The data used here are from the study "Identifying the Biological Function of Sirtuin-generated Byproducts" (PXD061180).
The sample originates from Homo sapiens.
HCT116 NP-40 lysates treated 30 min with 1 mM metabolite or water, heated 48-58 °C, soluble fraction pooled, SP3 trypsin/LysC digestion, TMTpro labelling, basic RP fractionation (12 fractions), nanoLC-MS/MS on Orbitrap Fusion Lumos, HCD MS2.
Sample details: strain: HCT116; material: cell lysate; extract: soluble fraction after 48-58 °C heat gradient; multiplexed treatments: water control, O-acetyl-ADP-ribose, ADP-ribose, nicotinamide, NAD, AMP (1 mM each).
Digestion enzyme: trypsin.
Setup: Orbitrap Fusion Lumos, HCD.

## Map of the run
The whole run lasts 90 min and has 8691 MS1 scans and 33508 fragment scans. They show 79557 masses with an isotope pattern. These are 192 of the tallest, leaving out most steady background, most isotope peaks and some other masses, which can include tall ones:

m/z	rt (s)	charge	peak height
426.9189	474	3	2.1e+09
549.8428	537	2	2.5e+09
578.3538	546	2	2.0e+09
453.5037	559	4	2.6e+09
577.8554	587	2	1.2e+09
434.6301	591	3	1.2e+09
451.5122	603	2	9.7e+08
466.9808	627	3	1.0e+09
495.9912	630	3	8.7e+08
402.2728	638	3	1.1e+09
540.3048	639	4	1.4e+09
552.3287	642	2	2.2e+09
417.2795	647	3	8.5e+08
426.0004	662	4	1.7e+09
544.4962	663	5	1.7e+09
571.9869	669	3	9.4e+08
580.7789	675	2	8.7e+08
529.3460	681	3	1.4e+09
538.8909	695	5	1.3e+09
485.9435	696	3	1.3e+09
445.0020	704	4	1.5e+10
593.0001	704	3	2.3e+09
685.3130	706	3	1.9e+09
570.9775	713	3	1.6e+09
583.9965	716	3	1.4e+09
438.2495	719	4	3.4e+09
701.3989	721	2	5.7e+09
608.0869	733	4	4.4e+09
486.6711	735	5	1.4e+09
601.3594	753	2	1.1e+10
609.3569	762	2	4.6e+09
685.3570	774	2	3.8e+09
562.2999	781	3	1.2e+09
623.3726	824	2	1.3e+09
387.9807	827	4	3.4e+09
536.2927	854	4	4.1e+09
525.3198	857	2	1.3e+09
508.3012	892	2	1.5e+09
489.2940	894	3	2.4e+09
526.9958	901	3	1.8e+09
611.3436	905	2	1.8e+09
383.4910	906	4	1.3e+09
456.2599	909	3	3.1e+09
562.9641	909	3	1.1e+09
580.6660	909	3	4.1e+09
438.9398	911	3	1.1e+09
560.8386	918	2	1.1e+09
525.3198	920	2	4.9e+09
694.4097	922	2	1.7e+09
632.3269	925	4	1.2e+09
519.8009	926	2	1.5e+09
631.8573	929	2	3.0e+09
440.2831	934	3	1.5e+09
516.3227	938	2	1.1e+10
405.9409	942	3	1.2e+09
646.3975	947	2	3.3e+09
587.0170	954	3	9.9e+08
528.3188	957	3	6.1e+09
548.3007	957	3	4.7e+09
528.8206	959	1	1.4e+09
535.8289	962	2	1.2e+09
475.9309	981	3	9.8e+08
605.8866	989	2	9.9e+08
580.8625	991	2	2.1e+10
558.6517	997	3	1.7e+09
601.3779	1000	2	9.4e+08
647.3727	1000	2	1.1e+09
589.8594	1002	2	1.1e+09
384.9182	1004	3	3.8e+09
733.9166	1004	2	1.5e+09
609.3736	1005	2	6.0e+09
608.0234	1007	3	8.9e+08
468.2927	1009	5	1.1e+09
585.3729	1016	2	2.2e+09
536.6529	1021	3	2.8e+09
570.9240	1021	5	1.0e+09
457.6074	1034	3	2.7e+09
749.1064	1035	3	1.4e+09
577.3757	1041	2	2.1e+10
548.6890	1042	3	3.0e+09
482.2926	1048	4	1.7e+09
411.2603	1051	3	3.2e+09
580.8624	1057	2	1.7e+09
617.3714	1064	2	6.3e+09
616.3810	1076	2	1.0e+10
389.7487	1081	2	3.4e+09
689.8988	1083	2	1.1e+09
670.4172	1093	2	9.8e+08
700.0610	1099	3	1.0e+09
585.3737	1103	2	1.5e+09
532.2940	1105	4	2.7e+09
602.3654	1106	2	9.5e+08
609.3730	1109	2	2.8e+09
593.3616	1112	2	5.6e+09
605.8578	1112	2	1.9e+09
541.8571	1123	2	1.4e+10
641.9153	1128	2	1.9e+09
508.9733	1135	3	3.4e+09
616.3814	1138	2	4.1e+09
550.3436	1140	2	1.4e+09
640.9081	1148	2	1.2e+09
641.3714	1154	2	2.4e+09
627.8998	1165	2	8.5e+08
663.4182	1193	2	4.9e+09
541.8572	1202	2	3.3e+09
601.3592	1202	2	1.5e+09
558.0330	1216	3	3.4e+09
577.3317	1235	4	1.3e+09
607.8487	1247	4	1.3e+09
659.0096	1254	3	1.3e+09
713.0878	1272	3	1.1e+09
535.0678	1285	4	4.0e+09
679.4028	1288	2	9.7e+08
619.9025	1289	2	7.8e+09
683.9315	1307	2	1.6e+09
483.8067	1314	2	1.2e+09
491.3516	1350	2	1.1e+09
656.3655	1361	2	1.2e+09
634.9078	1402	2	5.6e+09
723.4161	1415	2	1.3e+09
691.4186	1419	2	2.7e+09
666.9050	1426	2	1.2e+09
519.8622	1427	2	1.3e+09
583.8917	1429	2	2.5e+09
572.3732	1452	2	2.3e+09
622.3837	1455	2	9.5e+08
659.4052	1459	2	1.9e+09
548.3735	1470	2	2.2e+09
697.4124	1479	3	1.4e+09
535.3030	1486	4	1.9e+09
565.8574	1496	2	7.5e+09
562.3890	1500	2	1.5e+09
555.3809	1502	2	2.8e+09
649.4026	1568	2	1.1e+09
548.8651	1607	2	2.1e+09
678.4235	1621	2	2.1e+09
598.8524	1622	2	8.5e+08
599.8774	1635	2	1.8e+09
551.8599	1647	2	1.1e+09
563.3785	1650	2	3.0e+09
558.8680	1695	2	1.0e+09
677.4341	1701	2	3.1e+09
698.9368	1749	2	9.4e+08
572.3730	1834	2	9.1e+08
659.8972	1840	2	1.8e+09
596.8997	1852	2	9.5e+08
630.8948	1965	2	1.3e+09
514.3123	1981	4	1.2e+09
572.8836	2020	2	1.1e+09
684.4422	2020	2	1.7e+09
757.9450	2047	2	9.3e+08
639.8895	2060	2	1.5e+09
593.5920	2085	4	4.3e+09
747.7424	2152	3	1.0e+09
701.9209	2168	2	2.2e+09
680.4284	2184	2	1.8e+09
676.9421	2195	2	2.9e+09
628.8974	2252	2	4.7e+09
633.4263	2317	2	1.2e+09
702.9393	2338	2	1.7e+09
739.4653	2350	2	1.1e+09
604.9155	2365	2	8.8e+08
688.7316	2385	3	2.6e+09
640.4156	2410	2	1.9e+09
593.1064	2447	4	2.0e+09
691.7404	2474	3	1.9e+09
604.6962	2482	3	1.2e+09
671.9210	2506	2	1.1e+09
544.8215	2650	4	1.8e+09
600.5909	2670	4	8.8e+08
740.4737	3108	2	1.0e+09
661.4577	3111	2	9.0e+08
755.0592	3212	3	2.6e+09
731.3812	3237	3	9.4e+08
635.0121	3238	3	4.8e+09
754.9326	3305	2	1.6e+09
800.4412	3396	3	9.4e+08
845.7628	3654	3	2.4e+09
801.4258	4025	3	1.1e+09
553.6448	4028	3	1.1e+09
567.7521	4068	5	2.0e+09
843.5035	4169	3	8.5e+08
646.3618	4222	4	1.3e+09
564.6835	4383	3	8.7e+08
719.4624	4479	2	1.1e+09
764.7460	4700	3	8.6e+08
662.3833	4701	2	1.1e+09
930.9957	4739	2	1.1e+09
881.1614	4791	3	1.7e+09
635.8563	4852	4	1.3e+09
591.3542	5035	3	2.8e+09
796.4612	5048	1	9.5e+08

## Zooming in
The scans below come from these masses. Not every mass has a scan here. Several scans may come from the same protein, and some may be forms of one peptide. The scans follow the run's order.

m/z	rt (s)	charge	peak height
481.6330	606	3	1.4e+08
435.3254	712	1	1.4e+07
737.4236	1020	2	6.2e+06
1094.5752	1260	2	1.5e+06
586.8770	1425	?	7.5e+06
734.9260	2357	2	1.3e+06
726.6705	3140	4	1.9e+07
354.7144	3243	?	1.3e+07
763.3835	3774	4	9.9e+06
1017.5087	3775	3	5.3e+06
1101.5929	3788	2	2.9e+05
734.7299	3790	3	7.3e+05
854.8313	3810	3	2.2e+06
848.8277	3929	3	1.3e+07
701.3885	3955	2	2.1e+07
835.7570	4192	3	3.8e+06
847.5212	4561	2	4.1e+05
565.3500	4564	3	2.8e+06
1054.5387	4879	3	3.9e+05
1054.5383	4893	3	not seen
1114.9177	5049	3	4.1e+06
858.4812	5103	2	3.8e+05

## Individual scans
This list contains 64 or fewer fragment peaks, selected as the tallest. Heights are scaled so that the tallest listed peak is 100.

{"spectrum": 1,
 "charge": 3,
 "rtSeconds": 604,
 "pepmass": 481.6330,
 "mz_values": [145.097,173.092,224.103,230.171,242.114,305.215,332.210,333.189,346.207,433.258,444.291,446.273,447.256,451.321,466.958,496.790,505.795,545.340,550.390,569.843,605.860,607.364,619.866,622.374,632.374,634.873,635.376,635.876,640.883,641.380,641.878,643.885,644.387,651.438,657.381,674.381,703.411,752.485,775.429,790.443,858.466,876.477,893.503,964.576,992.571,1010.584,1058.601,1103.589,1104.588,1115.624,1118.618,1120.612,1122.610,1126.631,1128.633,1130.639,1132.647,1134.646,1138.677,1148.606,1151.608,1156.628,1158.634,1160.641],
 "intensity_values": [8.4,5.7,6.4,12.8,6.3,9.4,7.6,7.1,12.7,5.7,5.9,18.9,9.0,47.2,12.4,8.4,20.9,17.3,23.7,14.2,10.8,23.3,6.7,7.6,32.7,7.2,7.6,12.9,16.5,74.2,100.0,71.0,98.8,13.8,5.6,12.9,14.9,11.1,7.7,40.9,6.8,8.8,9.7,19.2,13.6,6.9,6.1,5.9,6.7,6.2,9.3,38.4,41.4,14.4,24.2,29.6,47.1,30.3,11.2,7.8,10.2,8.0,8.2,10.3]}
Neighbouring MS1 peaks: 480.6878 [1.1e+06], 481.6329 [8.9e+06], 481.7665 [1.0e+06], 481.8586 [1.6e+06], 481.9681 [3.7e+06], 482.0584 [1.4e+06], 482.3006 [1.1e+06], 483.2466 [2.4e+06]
Call: [TMTpro]-RTETTVK[TMTpro] [fairly confident]
Source protein: Catenin delta-1 (CTNND1, O60716)
Fragment annotation: y1 (451.32), y2 (550.39), a6 (964.58), b2-NH3 (545.34), y3 (651.44), b6 (992.57), b3-NH3 (674.38), b3 2+ (346.21), y4 (752.49), b5 (893.50), cleaved tag (305.22), b5 2+ (447.26), b5-NH3 (876.48), b6 2+ (496.79), b4-NH3 (775.43)

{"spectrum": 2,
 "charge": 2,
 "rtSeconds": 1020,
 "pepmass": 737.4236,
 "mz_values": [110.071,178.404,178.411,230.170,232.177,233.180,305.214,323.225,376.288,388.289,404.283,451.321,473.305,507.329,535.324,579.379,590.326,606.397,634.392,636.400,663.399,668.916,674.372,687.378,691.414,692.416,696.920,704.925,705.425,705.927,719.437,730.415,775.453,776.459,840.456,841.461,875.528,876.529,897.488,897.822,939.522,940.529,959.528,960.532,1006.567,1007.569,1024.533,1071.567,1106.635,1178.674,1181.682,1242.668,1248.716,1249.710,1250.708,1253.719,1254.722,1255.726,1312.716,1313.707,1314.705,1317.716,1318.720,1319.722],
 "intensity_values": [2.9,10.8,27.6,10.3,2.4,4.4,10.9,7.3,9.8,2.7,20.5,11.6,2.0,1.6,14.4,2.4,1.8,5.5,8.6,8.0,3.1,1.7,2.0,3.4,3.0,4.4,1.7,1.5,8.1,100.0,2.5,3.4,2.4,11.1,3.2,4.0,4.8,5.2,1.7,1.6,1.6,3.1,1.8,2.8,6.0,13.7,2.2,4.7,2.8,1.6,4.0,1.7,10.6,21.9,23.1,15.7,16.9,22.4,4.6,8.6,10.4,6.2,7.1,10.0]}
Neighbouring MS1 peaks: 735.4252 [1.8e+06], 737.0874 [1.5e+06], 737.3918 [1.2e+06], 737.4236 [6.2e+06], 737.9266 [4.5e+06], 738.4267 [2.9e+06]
Call: [TMTpro]-VMVGM[Oxidation]GQK[TMTpro] [confident]
Source protein: Actin, cytoplasmic 2 (ACTG1, P63261) (or a close relative)
Fragment annotation: b1 (404.28), b2 (535.32), y1 (451.32), y5-CH4SO (776.46), cleaved tag (305.21), a1 (376.29), b3 (634.39), prec-CH4SO 2+ (705.43), y3 (636.40), y7-CH4SO (1006.57), a3 (606.40), y6-CH4SO isotope (876.53), y6-CH4SO (875.53), y5 (840.46), b4 (691.41), y4-CH4SO (719.44), y2 (579.38), b7-CH4SO (959.53), y6 (939.52), a2 (507.33)

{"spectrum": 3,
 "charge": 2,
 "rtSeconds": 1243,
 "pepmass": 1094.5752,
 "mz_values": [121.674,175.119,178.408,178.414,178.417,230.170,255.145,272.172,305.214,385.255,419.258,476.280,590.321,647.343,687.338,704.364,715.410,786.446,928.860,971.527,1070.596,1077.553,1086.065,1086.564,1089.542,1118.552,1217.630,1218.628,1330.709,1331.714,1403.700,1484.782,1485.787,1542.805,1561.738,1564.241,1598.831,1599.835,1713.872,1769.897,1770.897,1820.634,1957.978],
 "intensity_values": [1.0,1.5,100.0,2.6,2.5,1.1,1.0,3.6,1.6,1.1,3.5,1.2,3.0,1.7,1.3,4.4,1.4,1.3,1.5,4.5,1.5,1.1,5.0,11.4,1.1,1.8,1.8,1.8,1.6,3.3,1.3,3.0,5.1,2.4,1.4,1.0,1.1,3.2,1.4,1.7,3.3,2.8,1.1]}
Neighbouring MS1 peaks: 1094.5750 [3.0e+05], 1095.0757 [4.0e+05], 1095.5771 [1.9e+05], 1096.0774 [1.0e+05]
Call: [TMTpro]-NGNGGPGPYVGQAGTATLPR [confident]
Source protein: Catenin delta-1 (CTNND1, O60716)
Fragment annotation: prec-NH3 2+ isotope (1086.56), y15 isotope (1485.79), prec-NH3 2+ (1086.07), y10 (971.53), b5 (704.36), y2 (272.17), b1 (419.26), y19 isotope (1770.90), y15 (1484.78), b3 (590.32), b10 isotope (1218.63), b10 (1217.63), b9 (1118.55), y19 (1769.90), b4 (647.34), y13 (1330.71), cleaved tag (305.21), y1 (175.12), y11 (1070.60), y7 (715.41), y8 (786.45), b5-NH3 (687.34), b2 (476.28), y3 (385.26), y17 (1598.83), y2-NH3 (255.15)

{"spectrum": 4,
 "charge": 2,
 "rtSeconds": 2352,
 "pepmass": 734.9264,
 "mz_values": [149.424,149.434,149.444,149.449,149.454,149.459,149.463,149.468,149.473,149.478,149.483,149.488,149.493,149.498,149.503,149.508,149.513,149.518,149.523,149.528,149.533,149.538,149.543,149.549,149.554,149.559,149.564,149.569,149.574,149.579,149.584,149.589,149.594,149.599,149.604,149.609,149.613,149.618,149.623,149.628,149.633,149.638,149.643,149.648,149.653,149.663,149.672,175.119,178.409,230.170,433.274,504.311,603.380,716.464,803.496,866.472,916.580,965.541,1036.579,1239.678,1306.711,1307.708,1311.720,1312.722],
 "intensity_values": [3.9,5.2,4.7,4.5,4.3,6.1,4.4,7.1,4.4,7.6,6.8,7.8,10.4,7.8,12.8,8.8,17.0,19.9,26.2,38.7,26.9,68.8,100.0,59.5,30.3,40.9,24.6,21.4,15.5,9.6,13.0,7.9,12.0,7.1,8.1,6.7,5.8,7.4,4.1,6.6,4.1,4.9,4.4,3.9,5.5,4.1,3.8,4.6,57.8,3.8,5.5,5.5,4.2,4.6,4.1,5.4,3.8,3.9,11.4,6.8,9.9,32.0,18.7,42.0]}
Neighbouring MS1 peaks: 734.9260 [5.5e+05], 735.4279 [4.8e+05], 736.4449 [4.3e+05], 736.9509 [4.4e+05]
Call: [TMTpro]-QAVLSLYASGR [fairly confident]
Source protein: Actin, cytoplasmic 2 (ACTG1, P63261) (or a close relative)
Fragment annotation: y10 (1036.58), b2 (504.31), b1 (433.27), y8 (866.47), y1 (175.12), b4 (716.46), b3 (603.38), b5 (803.50), y9 (965.54), b6 (916.58)

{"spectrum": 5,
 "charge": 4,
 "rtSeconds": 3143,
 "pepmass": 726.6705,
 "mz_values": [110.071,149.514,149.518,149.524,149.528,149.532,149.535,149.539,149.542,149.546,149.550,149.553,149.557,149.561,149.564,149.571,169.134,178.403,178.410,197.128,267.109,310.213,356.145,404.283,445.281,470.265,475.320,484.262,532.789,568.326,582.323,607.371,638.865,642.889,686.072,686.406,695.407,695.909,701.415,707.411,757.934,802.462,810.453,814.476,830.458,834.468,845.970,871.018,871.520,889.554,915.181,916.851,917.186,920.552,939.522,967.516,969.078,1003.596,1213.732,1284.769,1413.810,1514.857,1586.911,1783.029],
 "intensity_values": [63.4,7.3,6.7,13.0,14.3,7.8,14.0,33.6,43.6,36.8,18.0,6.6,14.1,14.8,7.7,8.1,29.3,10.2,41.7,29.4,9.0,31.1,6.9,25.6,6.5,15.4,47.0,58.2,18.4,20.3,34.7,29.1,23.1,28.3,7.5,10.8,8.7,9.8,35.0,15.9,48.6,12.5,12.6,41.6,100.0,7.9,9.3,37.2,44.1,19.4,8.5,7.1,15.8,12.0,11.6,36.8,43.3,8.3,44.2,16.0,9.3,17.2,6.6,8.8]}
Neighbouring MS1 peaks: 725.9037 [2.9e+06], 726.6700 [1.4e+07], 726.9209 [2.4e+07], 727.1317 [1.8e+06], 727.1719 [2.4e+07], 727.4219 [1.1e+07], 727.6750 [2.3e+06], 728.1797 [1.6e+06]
Call: [TMTpro]-VAPEEHPVLLTEAPLNPK[TMTpro]ANR [confident]
Source protein: Actin, cytoplasmic 2 (ACTG1, P63261) (or a close relative)
Fragment annotation: b5 (830.46), immonium H (110.07), b6 2+ (484.26), y11 2+ (757.93), b2 (475.32), y8 (1213.73), y13 2+ isotope (871.52), y15 2+ (969.08), y12 2+ (814.48), y13 2+ (871.02), b6 (967.52), b4 (701.42), b8 2+ (582.32), int(PVL) (310.21), int(PV) (197.13), int(PV-CO) (169.13), y8 2+ (607.37), y9 2+ (642.89), b1 (404.28), b9 2+ (638.87), y5 (889.55), b7 2+ (532.79), y11 (1514.86), y9 (1284.77), y10 2+ (707.41), b12 2+ (810.45), a5 (802.46), y14 2+ (920.55), a6 (939.52), b10-H2O 2+ (686.41), b10 2+ isotope (695.91), b13 2+ (845.97), y10 (1413.81), int(EH) (267.11), b10 2+ (695.41), y6 (1003.60), int(PEE) (356.15), y5 2+ (445.28)

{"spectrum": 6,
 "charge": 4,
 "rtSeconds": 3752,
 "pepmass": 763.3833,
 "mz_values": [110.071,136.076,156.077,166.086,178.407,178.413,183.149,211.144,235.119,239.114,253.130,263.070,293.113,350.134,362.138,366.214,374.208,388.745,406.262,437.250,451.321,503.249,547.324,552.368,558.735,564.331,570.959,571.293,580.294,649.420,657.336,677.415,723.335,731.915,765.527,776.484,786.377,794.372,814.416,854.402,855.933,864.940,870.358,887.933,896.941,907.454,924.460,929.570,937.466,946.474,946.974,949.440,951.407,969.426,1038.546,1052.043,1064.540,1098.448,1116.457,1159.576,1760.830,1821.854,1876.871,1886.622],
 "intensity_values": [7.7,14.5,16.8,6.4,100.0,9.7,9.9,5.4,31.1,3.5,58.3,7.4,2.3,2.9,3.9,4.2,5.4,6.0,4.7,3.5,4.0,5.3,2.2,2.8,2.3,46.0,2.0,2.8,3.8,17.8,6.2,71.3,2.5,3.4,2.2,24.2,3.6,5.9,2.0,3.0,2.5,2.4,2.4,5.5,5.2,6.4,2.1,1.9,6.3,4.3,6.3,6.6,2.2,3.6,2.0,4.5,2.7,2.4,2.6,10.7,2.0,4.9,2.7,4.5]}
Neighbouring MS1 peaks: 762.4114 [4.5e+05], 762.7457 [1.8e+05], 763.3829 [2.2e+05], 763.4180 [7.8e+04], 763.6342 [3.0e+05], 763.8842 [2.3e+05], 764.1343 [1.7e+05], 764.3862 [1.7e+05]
Call: [TMTpro]-TTGIVM[Oxidation]DSGDGVTHTVPIYEGYALPH [confident]
Source protein: Actin, cytoplasmic 2 (ACTG1, P63261) (or a close relative)
Fragment annotation: b4 (677.42), y2 (253.13), b3 (564.33), y2-H2O (235.12), b5 (776.48), a4 (649.42), y1 (156.08), immonium Y (136.08), y10 (1159.58), int(PI-CO) (183.15), immonium H (110.07), int(M[Oxidation]D) (263.07), y8 (949.44), b16-H2O 2+ (937.47), b16 2+ isotope (946.97), y6 (657.34), b15-H2O 2+ (887.93), int(PIY) (374.21), int(PI) (211.14), int(PIYE) (503.25), b15 2+ (896.94), b1 (406.26), b16 2+ (946.47), y3 (366.21), int(VM[Oxidation]D) (362.14), y10 2+ (580.29), y7 (786.38), int(TH) (239.11), y4 (437.25), int(YEG) (350.13), y10-H2O 2+ (571.29), int(PIYEGY) (723.34), int(YE) (293.11), b7 (1038.55)

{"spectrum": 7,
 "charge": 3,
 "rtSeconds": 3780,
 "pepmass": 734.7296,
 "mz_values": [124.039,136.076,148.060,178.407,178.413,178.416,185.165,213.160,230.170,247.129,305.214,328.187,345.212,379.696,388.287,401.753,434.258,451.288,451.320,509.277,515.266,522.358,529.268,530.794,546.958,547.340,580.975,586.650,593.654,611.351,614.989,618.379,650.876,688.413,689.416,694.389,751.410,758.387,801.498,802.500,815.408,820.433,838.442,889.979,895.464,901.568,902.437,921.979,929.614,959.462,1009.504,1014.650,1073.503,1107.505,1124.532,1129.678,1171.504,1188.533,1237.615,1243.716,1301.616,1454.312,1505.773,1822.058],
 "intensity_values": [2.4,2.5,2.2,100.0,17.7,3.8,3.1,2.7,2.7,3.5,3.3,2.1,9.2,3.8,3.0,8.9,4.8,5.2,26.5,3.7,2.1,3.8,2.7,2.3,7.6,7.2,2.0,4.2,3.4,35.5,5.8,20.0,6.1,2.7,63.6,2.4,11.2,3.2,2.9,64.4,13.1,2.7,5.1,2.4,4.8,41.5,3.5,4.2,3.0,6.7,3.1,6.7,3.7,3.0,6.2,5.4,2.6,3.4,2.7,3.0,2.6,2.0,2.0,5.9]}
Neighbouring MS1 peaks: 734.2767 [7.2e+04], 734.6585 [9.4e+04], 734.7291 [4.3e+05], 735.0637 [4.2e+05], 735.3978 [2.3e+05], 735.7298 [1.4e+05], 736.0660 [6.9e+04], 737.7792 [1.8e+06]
Call: [TMTpro]-EIAALVIDNGSGM[Oxidation]C[Carbamidomethyl]K[TMTpro] [confident]
Source protein: Actin, cytoplasmic 2 (ACTG1, P63261)
Fragment annotation: b5 (802.50), b4 (689.42), b6 (901.57), y2 (611.35), y1 (451.32), b3 (618.38), y4 (815.41), y4-CH4SO (751.41), b2 (547.34), y6 (959.46), b7 (1014.65), y8-CH4SO (1124.53), b8 (1129.68), y5-CH4SO (838.44), y6-CH4SO (895.46), b1 (434.26), y3 2+ (379.70), y7 (1073.50), y5 (902.44), y8 (1188.53), cleaved tag (305.21), y3 (758.39), y7-CH4SO (1009.50), int(LV-CO) (185.17), b9 (1243.72), int(LV) (213.16), y9-CH4SO (1237.62), y8-NH3 (1171.50), y9 (1301.62), y3-CH4SO (694.39), int(VID) (328.19)

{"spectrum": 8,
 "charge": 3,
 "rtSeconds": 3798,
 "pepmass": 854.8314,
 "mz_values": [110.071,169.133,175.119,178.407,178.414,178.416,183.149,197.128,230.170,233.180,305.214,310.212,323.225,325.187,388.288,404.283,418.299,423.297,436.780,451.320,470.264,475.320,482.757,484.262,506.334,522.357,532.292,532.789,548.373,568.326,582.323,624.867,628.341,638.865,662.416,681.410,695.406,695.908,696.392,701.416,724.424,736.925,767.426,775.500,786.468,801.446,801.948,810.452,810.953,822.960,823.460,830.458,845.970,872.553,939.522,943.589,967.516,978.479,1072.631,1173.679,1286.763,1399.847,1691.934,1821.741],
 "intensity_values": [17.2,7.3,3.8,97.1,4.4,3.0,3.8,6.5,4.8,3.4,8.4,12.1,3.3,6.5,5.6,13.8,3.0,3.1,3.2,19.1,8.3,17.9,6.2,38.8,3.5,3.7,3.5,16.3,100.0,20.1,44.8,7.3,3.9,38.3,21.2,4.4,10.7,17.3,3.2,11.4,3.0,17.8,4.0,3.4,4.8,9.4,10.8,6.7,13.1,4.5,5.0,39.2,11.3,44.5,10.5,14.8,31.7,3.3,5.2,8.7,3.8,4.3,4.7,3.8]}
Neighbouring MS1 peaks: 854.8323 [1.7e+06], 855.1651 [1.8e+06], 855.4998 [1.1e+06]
Relative to scan 5, the neutral mass is about 341.18 Da lighter. Shared peaks include that scan's b6, b6 2+, b7 2+, b8 2+, b9 2+, b10 2+, b12 2+ and b13 2+. Shifted by that mass, divided by the ion's charge: that scan's y5 to 548.37 (y2 here), y6 to 662.42 (y3 here), y8 to 872.55 (y5 here), y8 2+ to 436.78 (y5 2+ here), y9 to 943.59 (y6 here).
Call: [TMTpro]-VAPEEHPVLLTEAPLNPK[TMTpro] [confident]
Source protein: Actin, cytoplasmic 2 (ACTG1, P63261) (or a close relative)
Fragment annotation: y2 (548.37), b8 2+ (582.32), y5 (872.55), b5 (830.46), b6 2+ (484.26), b9 2+ (638.87), b6 (967.52), y3 (662.42), y1 (451.32), b2 (475.32), b11-H2O 2+ (736.93), b10 2+ isotope (695.91), immonium H (110.07), b7 2+ (532.79), y6 (943.59), b1 (404.28), int(PVL) (310.21), b4 (701.42), b13 2+ (845.97), b12-H2O 2+ isotope (801.95), b10 2+ (695.41), a6 (939.52), b12-H2O 2+ (801.45), y8 (1173.68), cleaved tag (305.21), int(PV-CO) (169.13), b12 2+ (810.45), int(PV) (197.13), int(PLN) (325.19), y7 (1072.63), y10 (1399.85), y9 (1286.76), y4 (775.50), y5 2+ (436.78), int(PVLL) (423.30)

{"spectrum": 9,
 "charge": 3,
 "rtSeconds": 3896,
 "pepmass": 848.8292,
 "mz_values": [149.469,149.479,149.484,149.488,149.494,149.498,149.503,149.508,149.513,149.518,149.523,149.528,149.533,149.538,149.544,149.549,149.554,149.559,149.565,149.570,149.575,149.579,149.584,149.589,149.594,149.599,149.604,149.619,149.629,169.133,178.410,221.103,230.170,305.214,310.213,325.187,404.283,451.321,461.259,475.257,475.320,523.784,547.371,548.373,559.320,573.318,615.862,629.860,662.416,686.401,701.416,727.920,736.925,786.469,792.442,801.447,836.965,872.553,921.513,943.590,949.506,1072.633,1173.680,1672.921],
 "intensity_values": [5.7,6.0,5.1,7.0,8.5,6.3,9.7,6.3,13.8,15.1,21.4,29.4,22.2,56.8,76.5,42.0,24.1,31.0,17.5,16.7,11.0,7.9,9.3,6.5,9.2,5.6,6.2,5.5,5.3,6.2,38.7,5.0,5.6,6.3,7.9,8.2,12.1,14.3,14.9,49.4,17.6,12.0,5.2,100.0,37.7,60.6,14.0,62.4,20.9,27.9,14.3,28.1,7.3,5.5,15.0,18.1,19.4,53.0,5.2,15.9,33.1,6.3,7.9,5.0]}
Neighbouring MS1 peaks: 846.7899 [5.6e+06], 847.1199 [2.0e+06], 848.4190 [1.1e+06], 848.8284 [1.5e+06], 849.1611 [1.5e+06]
Relative to scan 8, the neutral mass is about 18.01 Da lighter. Recurring here: scan 8's b4, y1, y2, y3, y5, y6, y7 and y8. Shifted by that mass, divided by the ion's charge: scan 8's b6 to 949.51, b6 2+ to 475.26, b7 2+ to 523.78, b8 2+ to 573.32, b9 2+ to 629.86.
Call: [TMTpro]-VAPEE[Dehydrated]HPVLLTEAPLNPK[TMTpro] [fairly confident]
Source protein: Actin, cytoplasmic 2 (ACTG1, P63261) (or a close relative)
Fragment annotation: y2 (548.37), b9 2+ (629.86), b8 2+ (573.32), y5 (872.55), b6 2+ (475.26), b6 (949.51), b11-H2O 2+ (727.92), b10 2+ (686.40), y3 (662.42), b13 2+ (836.97), b12 2+ (801.45), b2 (475.32), y6 (943.59), b12-H2O 2+ (792.44), y1 (451.32), b4 (701.42), b1 (404.28), b7 2+ (523.78), int(PLN) (325.19), int(PVL) (310.21), y8 (1173.68), b11 2+ (736.93), cleaved tag (305.21), y7 (1072.63), a6 (921.51), b13 (1672.92)

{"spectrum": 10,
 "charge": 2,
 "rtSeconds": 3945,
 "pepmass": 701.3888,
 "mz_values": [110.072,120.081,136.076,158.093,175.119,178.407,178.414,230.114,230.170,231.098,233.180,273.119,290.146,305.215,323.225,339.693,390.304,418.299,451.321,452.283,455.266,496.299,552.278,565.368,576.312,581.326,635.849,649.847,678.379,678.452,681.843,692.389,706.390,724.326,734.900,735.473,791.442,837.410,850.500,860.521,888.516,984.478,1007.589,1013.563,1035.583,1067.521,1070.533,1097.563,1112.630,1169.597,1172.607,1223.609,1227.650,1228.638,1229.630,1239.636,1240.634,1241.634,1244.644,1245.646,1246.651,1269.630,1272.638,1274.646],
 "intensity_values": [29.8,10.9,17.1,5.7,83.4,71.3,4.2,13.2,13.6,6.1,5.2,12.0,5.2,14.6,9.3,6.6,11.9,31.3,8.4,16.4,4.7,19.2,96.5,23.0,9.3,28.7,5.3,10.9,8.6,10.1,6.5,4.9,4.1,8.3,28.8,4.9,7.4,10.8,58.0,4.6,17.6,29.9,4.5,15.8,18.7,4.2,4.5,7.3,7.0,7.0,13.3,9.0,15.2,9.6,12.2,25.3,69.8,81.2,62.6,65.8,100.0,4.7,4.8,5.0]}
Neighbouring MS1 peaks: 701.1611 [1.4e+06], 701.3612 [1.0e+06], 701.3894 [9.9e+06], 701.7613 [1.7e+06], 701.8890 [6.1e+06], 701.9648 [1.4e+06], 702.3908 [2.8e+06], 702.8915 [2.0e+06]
Call: [TMTpro]-LFLGDYVDR [confident]
Source protein: Protein phosphatase 3 catalytic subunit alpha (PPP3CA, Q08209) (or a close relative)
Fragment annotation: y4 (552.28), y1 (175.12), b5 (850.50), b1 (418.30), y8 (984.48), b2 (565.37), immonium Y (136.08), b6 (1013.56), b8 (1227.65), cleaved tag (305.22), y2-NH3 (273.12), a1 (390.30), immonium F (120.08), y7 (837.41), b3 (678.45), y6 (724.33), b7 (1112.63), y1-NH3 (158.09), y2 (290.15), b4 (735.47), prec-H2O 2+ (692.39)

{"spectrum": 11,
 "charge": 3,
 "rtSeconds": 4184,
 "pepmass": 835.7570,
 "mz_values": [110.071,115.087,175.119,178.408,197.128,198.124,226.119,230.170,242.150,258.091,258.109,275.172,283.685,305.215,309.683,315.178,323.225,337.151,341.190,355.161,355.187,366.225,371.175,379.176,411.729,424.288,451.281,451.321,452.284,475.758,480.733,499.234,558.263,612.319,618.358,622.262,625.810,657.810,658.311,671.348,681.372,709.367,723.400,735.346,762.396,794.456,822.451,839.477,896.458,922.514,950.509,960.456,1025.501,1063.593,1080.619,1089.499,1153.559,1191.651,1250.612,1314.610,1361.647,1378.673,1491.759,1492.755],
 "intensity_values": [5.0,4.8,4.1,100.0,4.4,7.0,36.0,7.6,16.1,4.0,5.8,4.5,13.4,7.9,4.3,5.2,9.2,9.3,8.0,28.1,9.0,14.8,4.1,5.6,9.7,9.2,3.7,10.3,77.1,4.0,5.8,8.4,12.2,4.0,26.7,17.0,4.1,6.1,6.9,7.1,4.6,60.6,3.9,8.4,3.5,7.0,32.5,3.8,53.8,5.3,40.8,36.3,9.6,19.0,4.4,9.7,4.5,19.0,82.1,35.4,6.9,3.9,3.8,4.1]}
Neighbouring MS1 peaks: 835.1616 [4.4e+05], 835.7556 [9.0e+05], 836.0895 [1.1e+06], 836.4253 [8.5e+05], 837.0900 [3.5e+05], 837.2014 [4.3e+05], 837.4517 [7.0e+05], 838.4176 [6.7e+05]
Call: [TMTpro]-FPC[Carbamidomethyl]LQLQPQEPQIGGEGM[Oxidation]R [confident]
Source protein: tRNA (cytosine(72)-C(5))-methyltransferase NSUN6 (NSUN6, Q8TEA1)
Fragment annotation: y12-CH4SO (1250.61), b1 (452.28), b3 (709.37), y9-CH4SO (896.46), b5 (950.51), y9 (960.46), y12 (1314.61), b4 (822.45), int(PQE) (355.16), b7 (1191.65), b6 (1063.59), y6 (622.26), y6-CH4SO (558.26), y10 (1089.50), y10-CH4SO (1025.50), int(PQE-H2O) (337.15), a1 (424.29), int(PC[Carbamidomethyl]LQ) (499.23), y7 (735.35), cleaved tag (305.22), y7-CH4SO (671.35), a4 (794.46), y12 2+ isotope (658.31), y12 2+ (657.81), y9 2+ (480.73), y3 (379.18), a5 (922.51), y3-CH4SO (315.18), a3 (681.37), y11-CH4SO (1153.56), y1 (175.12), y14-CH4SO isotope (1492.76), y12-CH4SO 2+ (625.81), int(PC[Carbamidomethyl]L) (371.18), int(PC[Carbamidomethyl]LQL) (612.32), y13-CH4SO (1378.67), y14-CH4SO (1491.76)

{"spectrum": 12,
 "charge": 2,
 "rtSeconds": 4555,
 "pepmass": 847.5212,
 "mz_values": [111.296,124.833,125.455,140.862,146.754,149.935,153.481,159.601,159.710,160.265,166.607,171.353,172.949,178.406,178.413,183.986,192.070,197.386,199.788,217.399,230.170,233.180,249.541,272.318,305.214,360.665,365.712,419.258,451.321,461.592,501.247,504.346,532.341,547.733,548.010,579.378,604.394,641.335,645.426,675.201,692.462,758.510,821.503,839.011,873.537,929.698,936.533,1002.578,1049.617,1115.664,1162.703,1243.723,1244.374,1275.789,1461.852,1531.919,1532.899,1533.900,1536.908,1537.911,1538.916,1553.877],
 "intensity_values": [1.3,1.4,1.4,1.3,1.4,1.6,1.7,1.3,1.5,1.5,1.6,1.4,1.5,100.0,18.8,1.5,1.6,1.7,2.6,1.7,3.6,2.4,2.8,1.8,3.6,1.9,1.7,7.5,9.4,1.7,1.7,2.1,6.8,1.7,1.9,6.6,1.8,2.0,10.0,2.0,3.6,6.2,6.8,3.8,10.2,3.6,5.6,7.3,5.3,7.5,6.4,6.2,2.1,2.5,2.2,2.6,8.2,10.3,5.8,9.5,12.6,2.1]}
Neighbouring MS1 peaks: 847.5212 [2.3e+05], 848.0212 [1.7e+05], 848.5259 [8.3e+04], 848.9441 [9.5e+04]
Call: [TMTpro]-NLLLDELQK[TMTpro] [confident]
Source protein: tRNA (cytosine(72)-C(5))-methyltransferase NSUN6 (NSUN6, Q8TEA1)
Fragment annotation: b5 (873.54), b3 (645.43), y1 (451.32), b7 (1115.66), b1 (419.26), b6 (1002.58), b2 (532.34), y4 (821.50), y2 (579.38), y7 (1162.70), b8 (1243.72), b4 (758.51), y5 (936.53), y6 (1049.62), prec-NH3 2+ (839.01), cleaved tag (305.21), y3 (692.46), y8 (1275.79), a2 (504.35)

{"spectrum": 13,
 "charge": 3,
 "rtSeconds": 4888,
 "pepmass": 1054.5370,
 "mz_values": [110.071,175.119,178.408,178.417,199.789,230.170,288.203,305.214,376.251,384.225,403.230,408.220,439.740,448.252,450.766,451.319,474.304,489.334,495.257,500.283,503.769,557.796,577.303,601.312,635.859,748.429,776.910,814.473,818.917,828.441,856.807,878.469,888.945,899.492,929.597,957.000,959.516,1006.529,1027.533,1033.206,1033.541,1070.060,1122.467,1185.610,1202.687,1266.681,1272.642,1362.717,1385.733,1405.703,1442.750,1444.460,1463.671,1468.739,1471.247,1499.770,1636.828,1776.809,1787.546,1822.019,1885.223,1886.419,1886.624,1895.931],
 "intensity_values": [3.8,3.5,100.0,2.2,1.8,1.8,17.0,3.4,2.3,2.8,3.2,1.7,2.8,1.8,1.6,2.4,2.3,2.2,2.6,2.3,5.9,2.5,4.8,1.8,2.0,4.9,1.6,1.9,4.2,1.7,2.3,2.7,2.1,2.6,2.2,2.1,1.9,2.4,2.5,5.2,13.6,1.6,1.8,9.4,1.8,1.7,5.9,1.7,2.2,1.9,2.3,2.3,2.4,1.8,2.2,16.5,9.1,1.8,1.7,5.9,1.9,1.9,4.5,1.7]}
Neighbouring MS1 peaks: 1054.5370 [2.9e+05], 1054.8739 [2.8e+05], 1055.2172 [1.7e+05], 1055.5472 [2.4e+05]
Call: [TMTpro]-ALM[Oxidation]NQQFLC[Carbamidomethyl]VHGGLSPEINTLDDIR [confident]
Source protein: Protein phosphatase 3 catalytic subunit alpha (PPP3CA, Q08209)
Fragment annotation: y2 (288.20), y14 (1499.77), prec-CH4SO 3+ isotope (1033.54), y10 (1185.61), y15 (1636.83), y11 (1272.64), prec-CH4SO 3+ (1033.21), y15 2+ (818.92), immonium H (110.07), y1 (175.12), cleaved tag (305.21), y3 (403.23), b5 (878.47), b6 (1006.53), b1 (376.25), y13 (1442.75), y12 (1385.73), b2 (489.33), b13 2+ (888.95), b5-CH4SO (814.47), y8 (959.52), b8-CH4SO (1202.69), b9-CH4SO (1362.72), b8 (1266.68), y17 (1895.93)

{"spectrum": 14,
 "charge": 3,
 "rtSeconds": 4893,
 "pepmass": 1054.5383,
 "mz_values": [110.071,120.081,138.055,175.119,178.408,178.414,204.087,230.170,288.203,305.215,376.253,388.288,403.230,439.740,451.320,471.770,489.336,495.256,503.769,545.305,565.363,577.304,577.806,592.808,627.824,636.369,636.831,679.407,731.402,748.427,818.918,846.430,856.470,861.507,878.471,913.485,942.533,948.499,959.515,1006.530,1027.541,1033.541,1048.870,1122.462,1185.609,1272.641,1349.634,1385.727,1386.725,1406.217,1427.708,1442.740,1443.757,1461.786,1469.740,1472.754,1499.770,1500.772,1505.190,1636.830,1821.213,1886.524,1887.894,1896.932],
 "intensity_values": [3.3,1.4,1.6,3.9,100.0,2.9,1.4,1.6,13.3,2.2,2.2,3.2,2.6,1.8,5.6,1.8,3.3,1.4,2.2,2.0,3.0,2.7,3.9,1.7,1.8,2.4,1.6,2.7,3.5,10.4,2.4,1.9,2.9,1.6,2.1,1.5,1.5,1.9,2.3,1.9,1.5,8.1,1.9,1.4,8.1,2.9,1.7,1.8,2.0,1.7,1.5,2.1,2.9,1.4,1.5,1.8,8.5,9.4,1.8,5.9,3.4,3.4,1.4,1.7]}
Same precursor as scan 13 and at about the same time. Shared peaks include scan 13's y8, y10, y11, y12, y13, y14, y15 and y15 2+.
Call: [TMTpro]-ALM[Oxidation]NQQFLC[Carbamidomethyl]VHGGLSPEINTLDDIR [confident]
Source protein: Protein phosphatase 3 catalytic subunit alpha (PPP3CA, Q08209)
Fragment annotation: y2 (288.20), y14 isotope (1500.77), y14 (1499.77), y10 (1185.61), y15 (1636.83), y1 (175.12), immonium H (110.07), b2 (489.34), y11 (1272.64), y3 (403.23), b3 (636.37), y15 2+ (818.92), y8 (959.52), cleaved tag (305.22), b1 (376.25), b5 (878.47), y13 (1442.74), y12 isotope (1386.73), prec-NH3 3+ (1048.87), y7 (846.43), b6 (1006.53), y12 (1385.73), y11-H2O 2+ (627.82), y11 2+ (636.83), b6-CH4SO (942.53), immonium F (120.08), b10-CH4SO (1461.79)

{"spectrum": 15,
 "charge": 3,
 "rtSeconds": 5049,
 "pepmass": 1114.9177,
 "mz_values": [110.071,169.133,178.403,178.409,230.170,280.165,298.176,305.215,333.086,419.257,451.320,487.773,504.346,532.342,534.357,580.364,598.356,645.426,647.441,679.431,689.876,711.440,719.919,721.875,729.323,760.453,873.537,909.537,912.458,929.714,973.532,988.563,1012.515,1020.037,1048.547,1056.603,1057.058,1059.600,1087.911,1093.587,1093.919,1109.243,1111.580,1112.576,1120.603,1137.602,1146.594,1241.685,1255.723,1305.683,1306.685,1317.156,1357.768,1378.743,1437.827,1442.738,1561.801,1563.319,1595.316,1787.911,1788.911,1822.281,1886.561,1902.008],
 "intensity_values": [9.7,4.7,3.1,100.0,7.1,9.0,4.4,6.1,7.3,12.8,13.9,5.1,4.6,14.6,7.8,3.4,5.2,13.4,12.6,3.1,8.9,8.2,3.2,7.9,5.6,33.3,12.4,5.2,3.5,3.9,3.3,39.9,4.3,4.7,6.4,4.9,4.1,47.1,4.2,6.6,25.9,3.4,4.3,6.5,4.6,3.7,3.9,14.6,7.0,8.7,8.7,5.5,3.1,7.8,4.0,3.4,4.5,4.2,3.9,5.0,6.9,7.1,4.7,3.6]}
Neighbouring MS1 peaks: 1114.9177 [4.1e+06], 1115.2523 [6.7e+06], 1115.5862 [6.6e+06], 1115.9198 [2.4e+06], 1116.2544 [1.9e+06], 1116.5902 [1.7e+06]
Call: [TMTpro]-NLLDIDAPVTVC[Carbamidomethyl]GDIHGQFFDLM[Oxidation]K[TMTpro] [confident]
Source protein: Protein phosphatase 3 catalytic subunit alpha (PPP3CA, Q08209)
Fragment annotation: b7 (1059.60), b6 (988.56), b4 (760.45), b2 (532.34), y8-CH4SO (1241.69), y1 (451.32), b3 (645.43), b1 (419.26), y3-CH4SO (647.44), b5 (873.54), immonium H (110.07), int(PVT-H2O) (280.17), y9-CH4SO 2+ (689.88), y8 isotope (1306.69), y8 (1305.68), y3 (711.44), y9 2+ (721.88), y2-CH4SO (534.36), y9-CH4SO (1378.74), int(C[Carbamidomethyl]GD) (333.09), b9 (1255.72), b14 isotope (1788.91), prec-CH4SO 3+ (1093.59), cleaved tag (305.22), y5-CH4SO (909.54), y2 (598.36), b14 (1787.91), y6-CH4SO (1056.60), a2 (504.35), y6 (1120.60), int(PVT) (298.18), b11-H2O (1437.83), prec-NH3 3+ (1109.24), y9 (1442.74), y5 (973.53)

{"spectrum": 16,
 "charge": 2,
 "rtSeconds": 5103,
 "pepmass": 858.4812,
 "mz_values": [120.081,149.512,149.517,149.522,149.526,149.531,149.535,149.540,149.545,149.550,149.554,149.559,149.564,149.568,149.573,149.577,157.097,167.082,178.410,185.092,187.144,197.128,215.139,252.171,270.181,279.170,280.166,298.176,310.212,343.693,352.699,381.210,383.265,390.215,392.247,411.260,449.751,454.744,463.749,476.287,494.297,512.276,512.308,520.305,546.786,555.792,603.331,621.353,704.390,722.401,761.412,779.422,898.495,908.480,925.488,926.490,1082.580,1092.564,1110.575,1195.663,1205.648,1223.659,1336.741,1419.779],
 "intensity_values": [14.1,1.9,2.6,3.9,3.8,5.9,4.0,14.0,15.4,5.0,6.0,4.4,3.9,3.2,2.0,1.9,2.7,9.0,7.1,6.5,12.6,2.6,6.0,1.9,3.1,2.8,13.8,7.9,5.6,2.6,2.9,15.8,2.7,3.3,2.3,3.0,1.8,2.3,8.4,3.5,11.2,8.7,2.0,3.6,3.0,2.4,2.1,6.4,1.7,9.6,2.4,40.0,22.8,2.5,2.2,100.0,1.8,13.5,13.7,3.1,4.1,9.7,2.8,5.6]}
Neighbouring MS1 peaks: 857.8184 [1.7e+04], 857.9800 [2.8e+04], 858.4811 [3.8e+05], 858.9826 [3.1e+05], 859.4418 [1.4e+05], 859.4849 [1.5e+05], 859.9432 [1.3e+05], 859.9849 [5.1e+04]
Call: [TMTpro]-SQTTGFPSLITIF [confident]
Source protein: Protein phosphatase 3 catalytic subunit alpha (PPP3CA, Q08209) (or a close relative)
Fragment annotation: b6 (926.49), b5 (779.42), a6 (898.50), immonium F (120.08), int(PSL-H2O) (280.17), b8 (1110.58), b8-H2O (1092.56), int(IT-CO) (187.14), b9 (1223.66), b4 (722.40), int(PS-H2O) (167.08), int(PSL) (298.18), int(PS) (185.09), b3 (621.35), int(IT) (215.14), b11-H2O (1419.78), b9-H2O (1205.65), b2 (520.31), a9 (1195.66), int(PSLI) (411.26), y2 (279.17), b10 (1336.74), int(PS-CO) (157.10), int(IT-H2O) (197.13), b6-H2O (908.48), b5-H2O (761.41), b1 (392.25), int(PSLIT) (512.31), a8 (1082.58), b4-H2O (704.39)

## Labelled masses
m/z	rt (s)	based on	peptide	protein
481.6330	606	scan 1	[TMTpro]-RTETTVK[TMTpro]	CTNND1
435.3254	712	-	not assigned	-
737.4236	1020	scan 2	[TMTpro]-VMVGM[Oxidation]GQK[TMTpro]	ACTG1 (or a close relative)
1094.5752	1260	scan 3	[TMTpro]-NGNGGPGPYVGQAGTATLPR	CTNND1
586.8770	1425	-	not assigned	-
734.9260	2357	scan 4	[TMTpro]-QAVLSLYASGR	ACTG1 (or a close relative)
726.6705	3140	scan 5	[TMTpro]-VAPEEHPVLLTEAPLNPK[TMTpro]ANR	ACTG1 (or a close relative)
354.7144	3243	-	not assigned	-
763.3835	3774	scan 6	[TMTpro]-TTGIVM[Oxidation]DSGDGVTHTVPIYEGYALPH	ACTG1 (or a close relative)
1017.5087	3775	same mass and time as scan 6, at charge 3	[TMTpro]-TTGIVM[Oxidation]DSGDGVTHTVPIYEGYALPH	ACTG1 (or a close relative)
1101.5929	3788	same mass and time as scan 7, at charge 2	[TMTpro]-EIAALVIDNGSGM[Oxidation]C[Carbamidomethyl]K[TMTpro]	ACTG1
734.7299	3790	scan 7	[TMTpro]-EIAALVIDNGSGM[Oxidation]C[Carbamidomethyl]K[TMTpro]	ACTG1
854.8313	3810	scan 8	[TMTpro]-VAPEEHPVLLTEAPLNPK[TMTpro]	ACTG1 (or a close relative)
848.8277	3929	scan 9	[TMTpro]-VAPEE[Dehydrated]HPVLLTEAPLNPK[TMTpro]	ACTG1 (or a close relative)
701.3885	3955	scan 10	[TMTpro]-LFLGDYVDR	PPP3CA (or a close relative)
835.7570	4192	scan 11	[TMTpro]-FPC[Carbamidomethyl]LQLQPQEPQIGGEGM[Oxidation]R	NSUN6
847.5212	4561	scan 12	[TMTpro]-NLLLDELQK[TMTpro]	NSUN6
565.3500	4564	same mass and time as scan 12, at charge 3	[TMTpro]-NLLLDELQK[TMTpro]	NSUN6
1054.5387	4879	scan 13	[TMTpro]-ALM[Oxidation]NQQFLC[Carbamidomethyl]VHGGLSPEINTLDDIR	PPP3CA
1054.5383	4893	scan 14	[TMTpro]-ALM[Oxidation]NQQFLC[Carbamidomethyl]VHGGLSPEINTLDDIR	PPP3CA
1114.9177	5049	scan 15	[TMTpro]-NLLDIDAPVTVC[Carbamidomethyl]GDIHGQFFDLM[Oxidation]K[TMTpro]	PPP3CA
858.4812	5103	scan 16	[TMTpro]-SQTTGFPSLITIF	PPP3CA (or a close relative)

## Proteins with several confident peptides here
- Scans 1 and 3: 2 peptides of Catenin delta-1 (CTNND1, O60716). These scans cover residues 136-142 and 185-204 of its 968 residues.
- Scans 2, 4, 5, 6, 7, 8 and 9: 6 peptides of Actin, cytoplasmic 2 (ACTG1, P63261). These scans cover residues 4-18, 43-50, 96-116 and 137-173 of its 375 residues. 5 of the peptides could also come from a close relative.
- Scans 10, 13, 14, 15 and 16: 4 peptides of Protein phosphatase 3 catalytic subunit alpha (PPP3CA, Q08209). These scans cover residues 77-100, 114-122, 189-213 and 294-306 of its 521 residues. 2 of the peptides could also come from a close relative.
- Scans 11 and 12: 2 peptides of tRNA (cytosine(72)-C(5))-methyltransferase NSUN6 (NSUN6, Q8TEA1). These scans cover residues 69-77 and 391-409 of its 469 residues.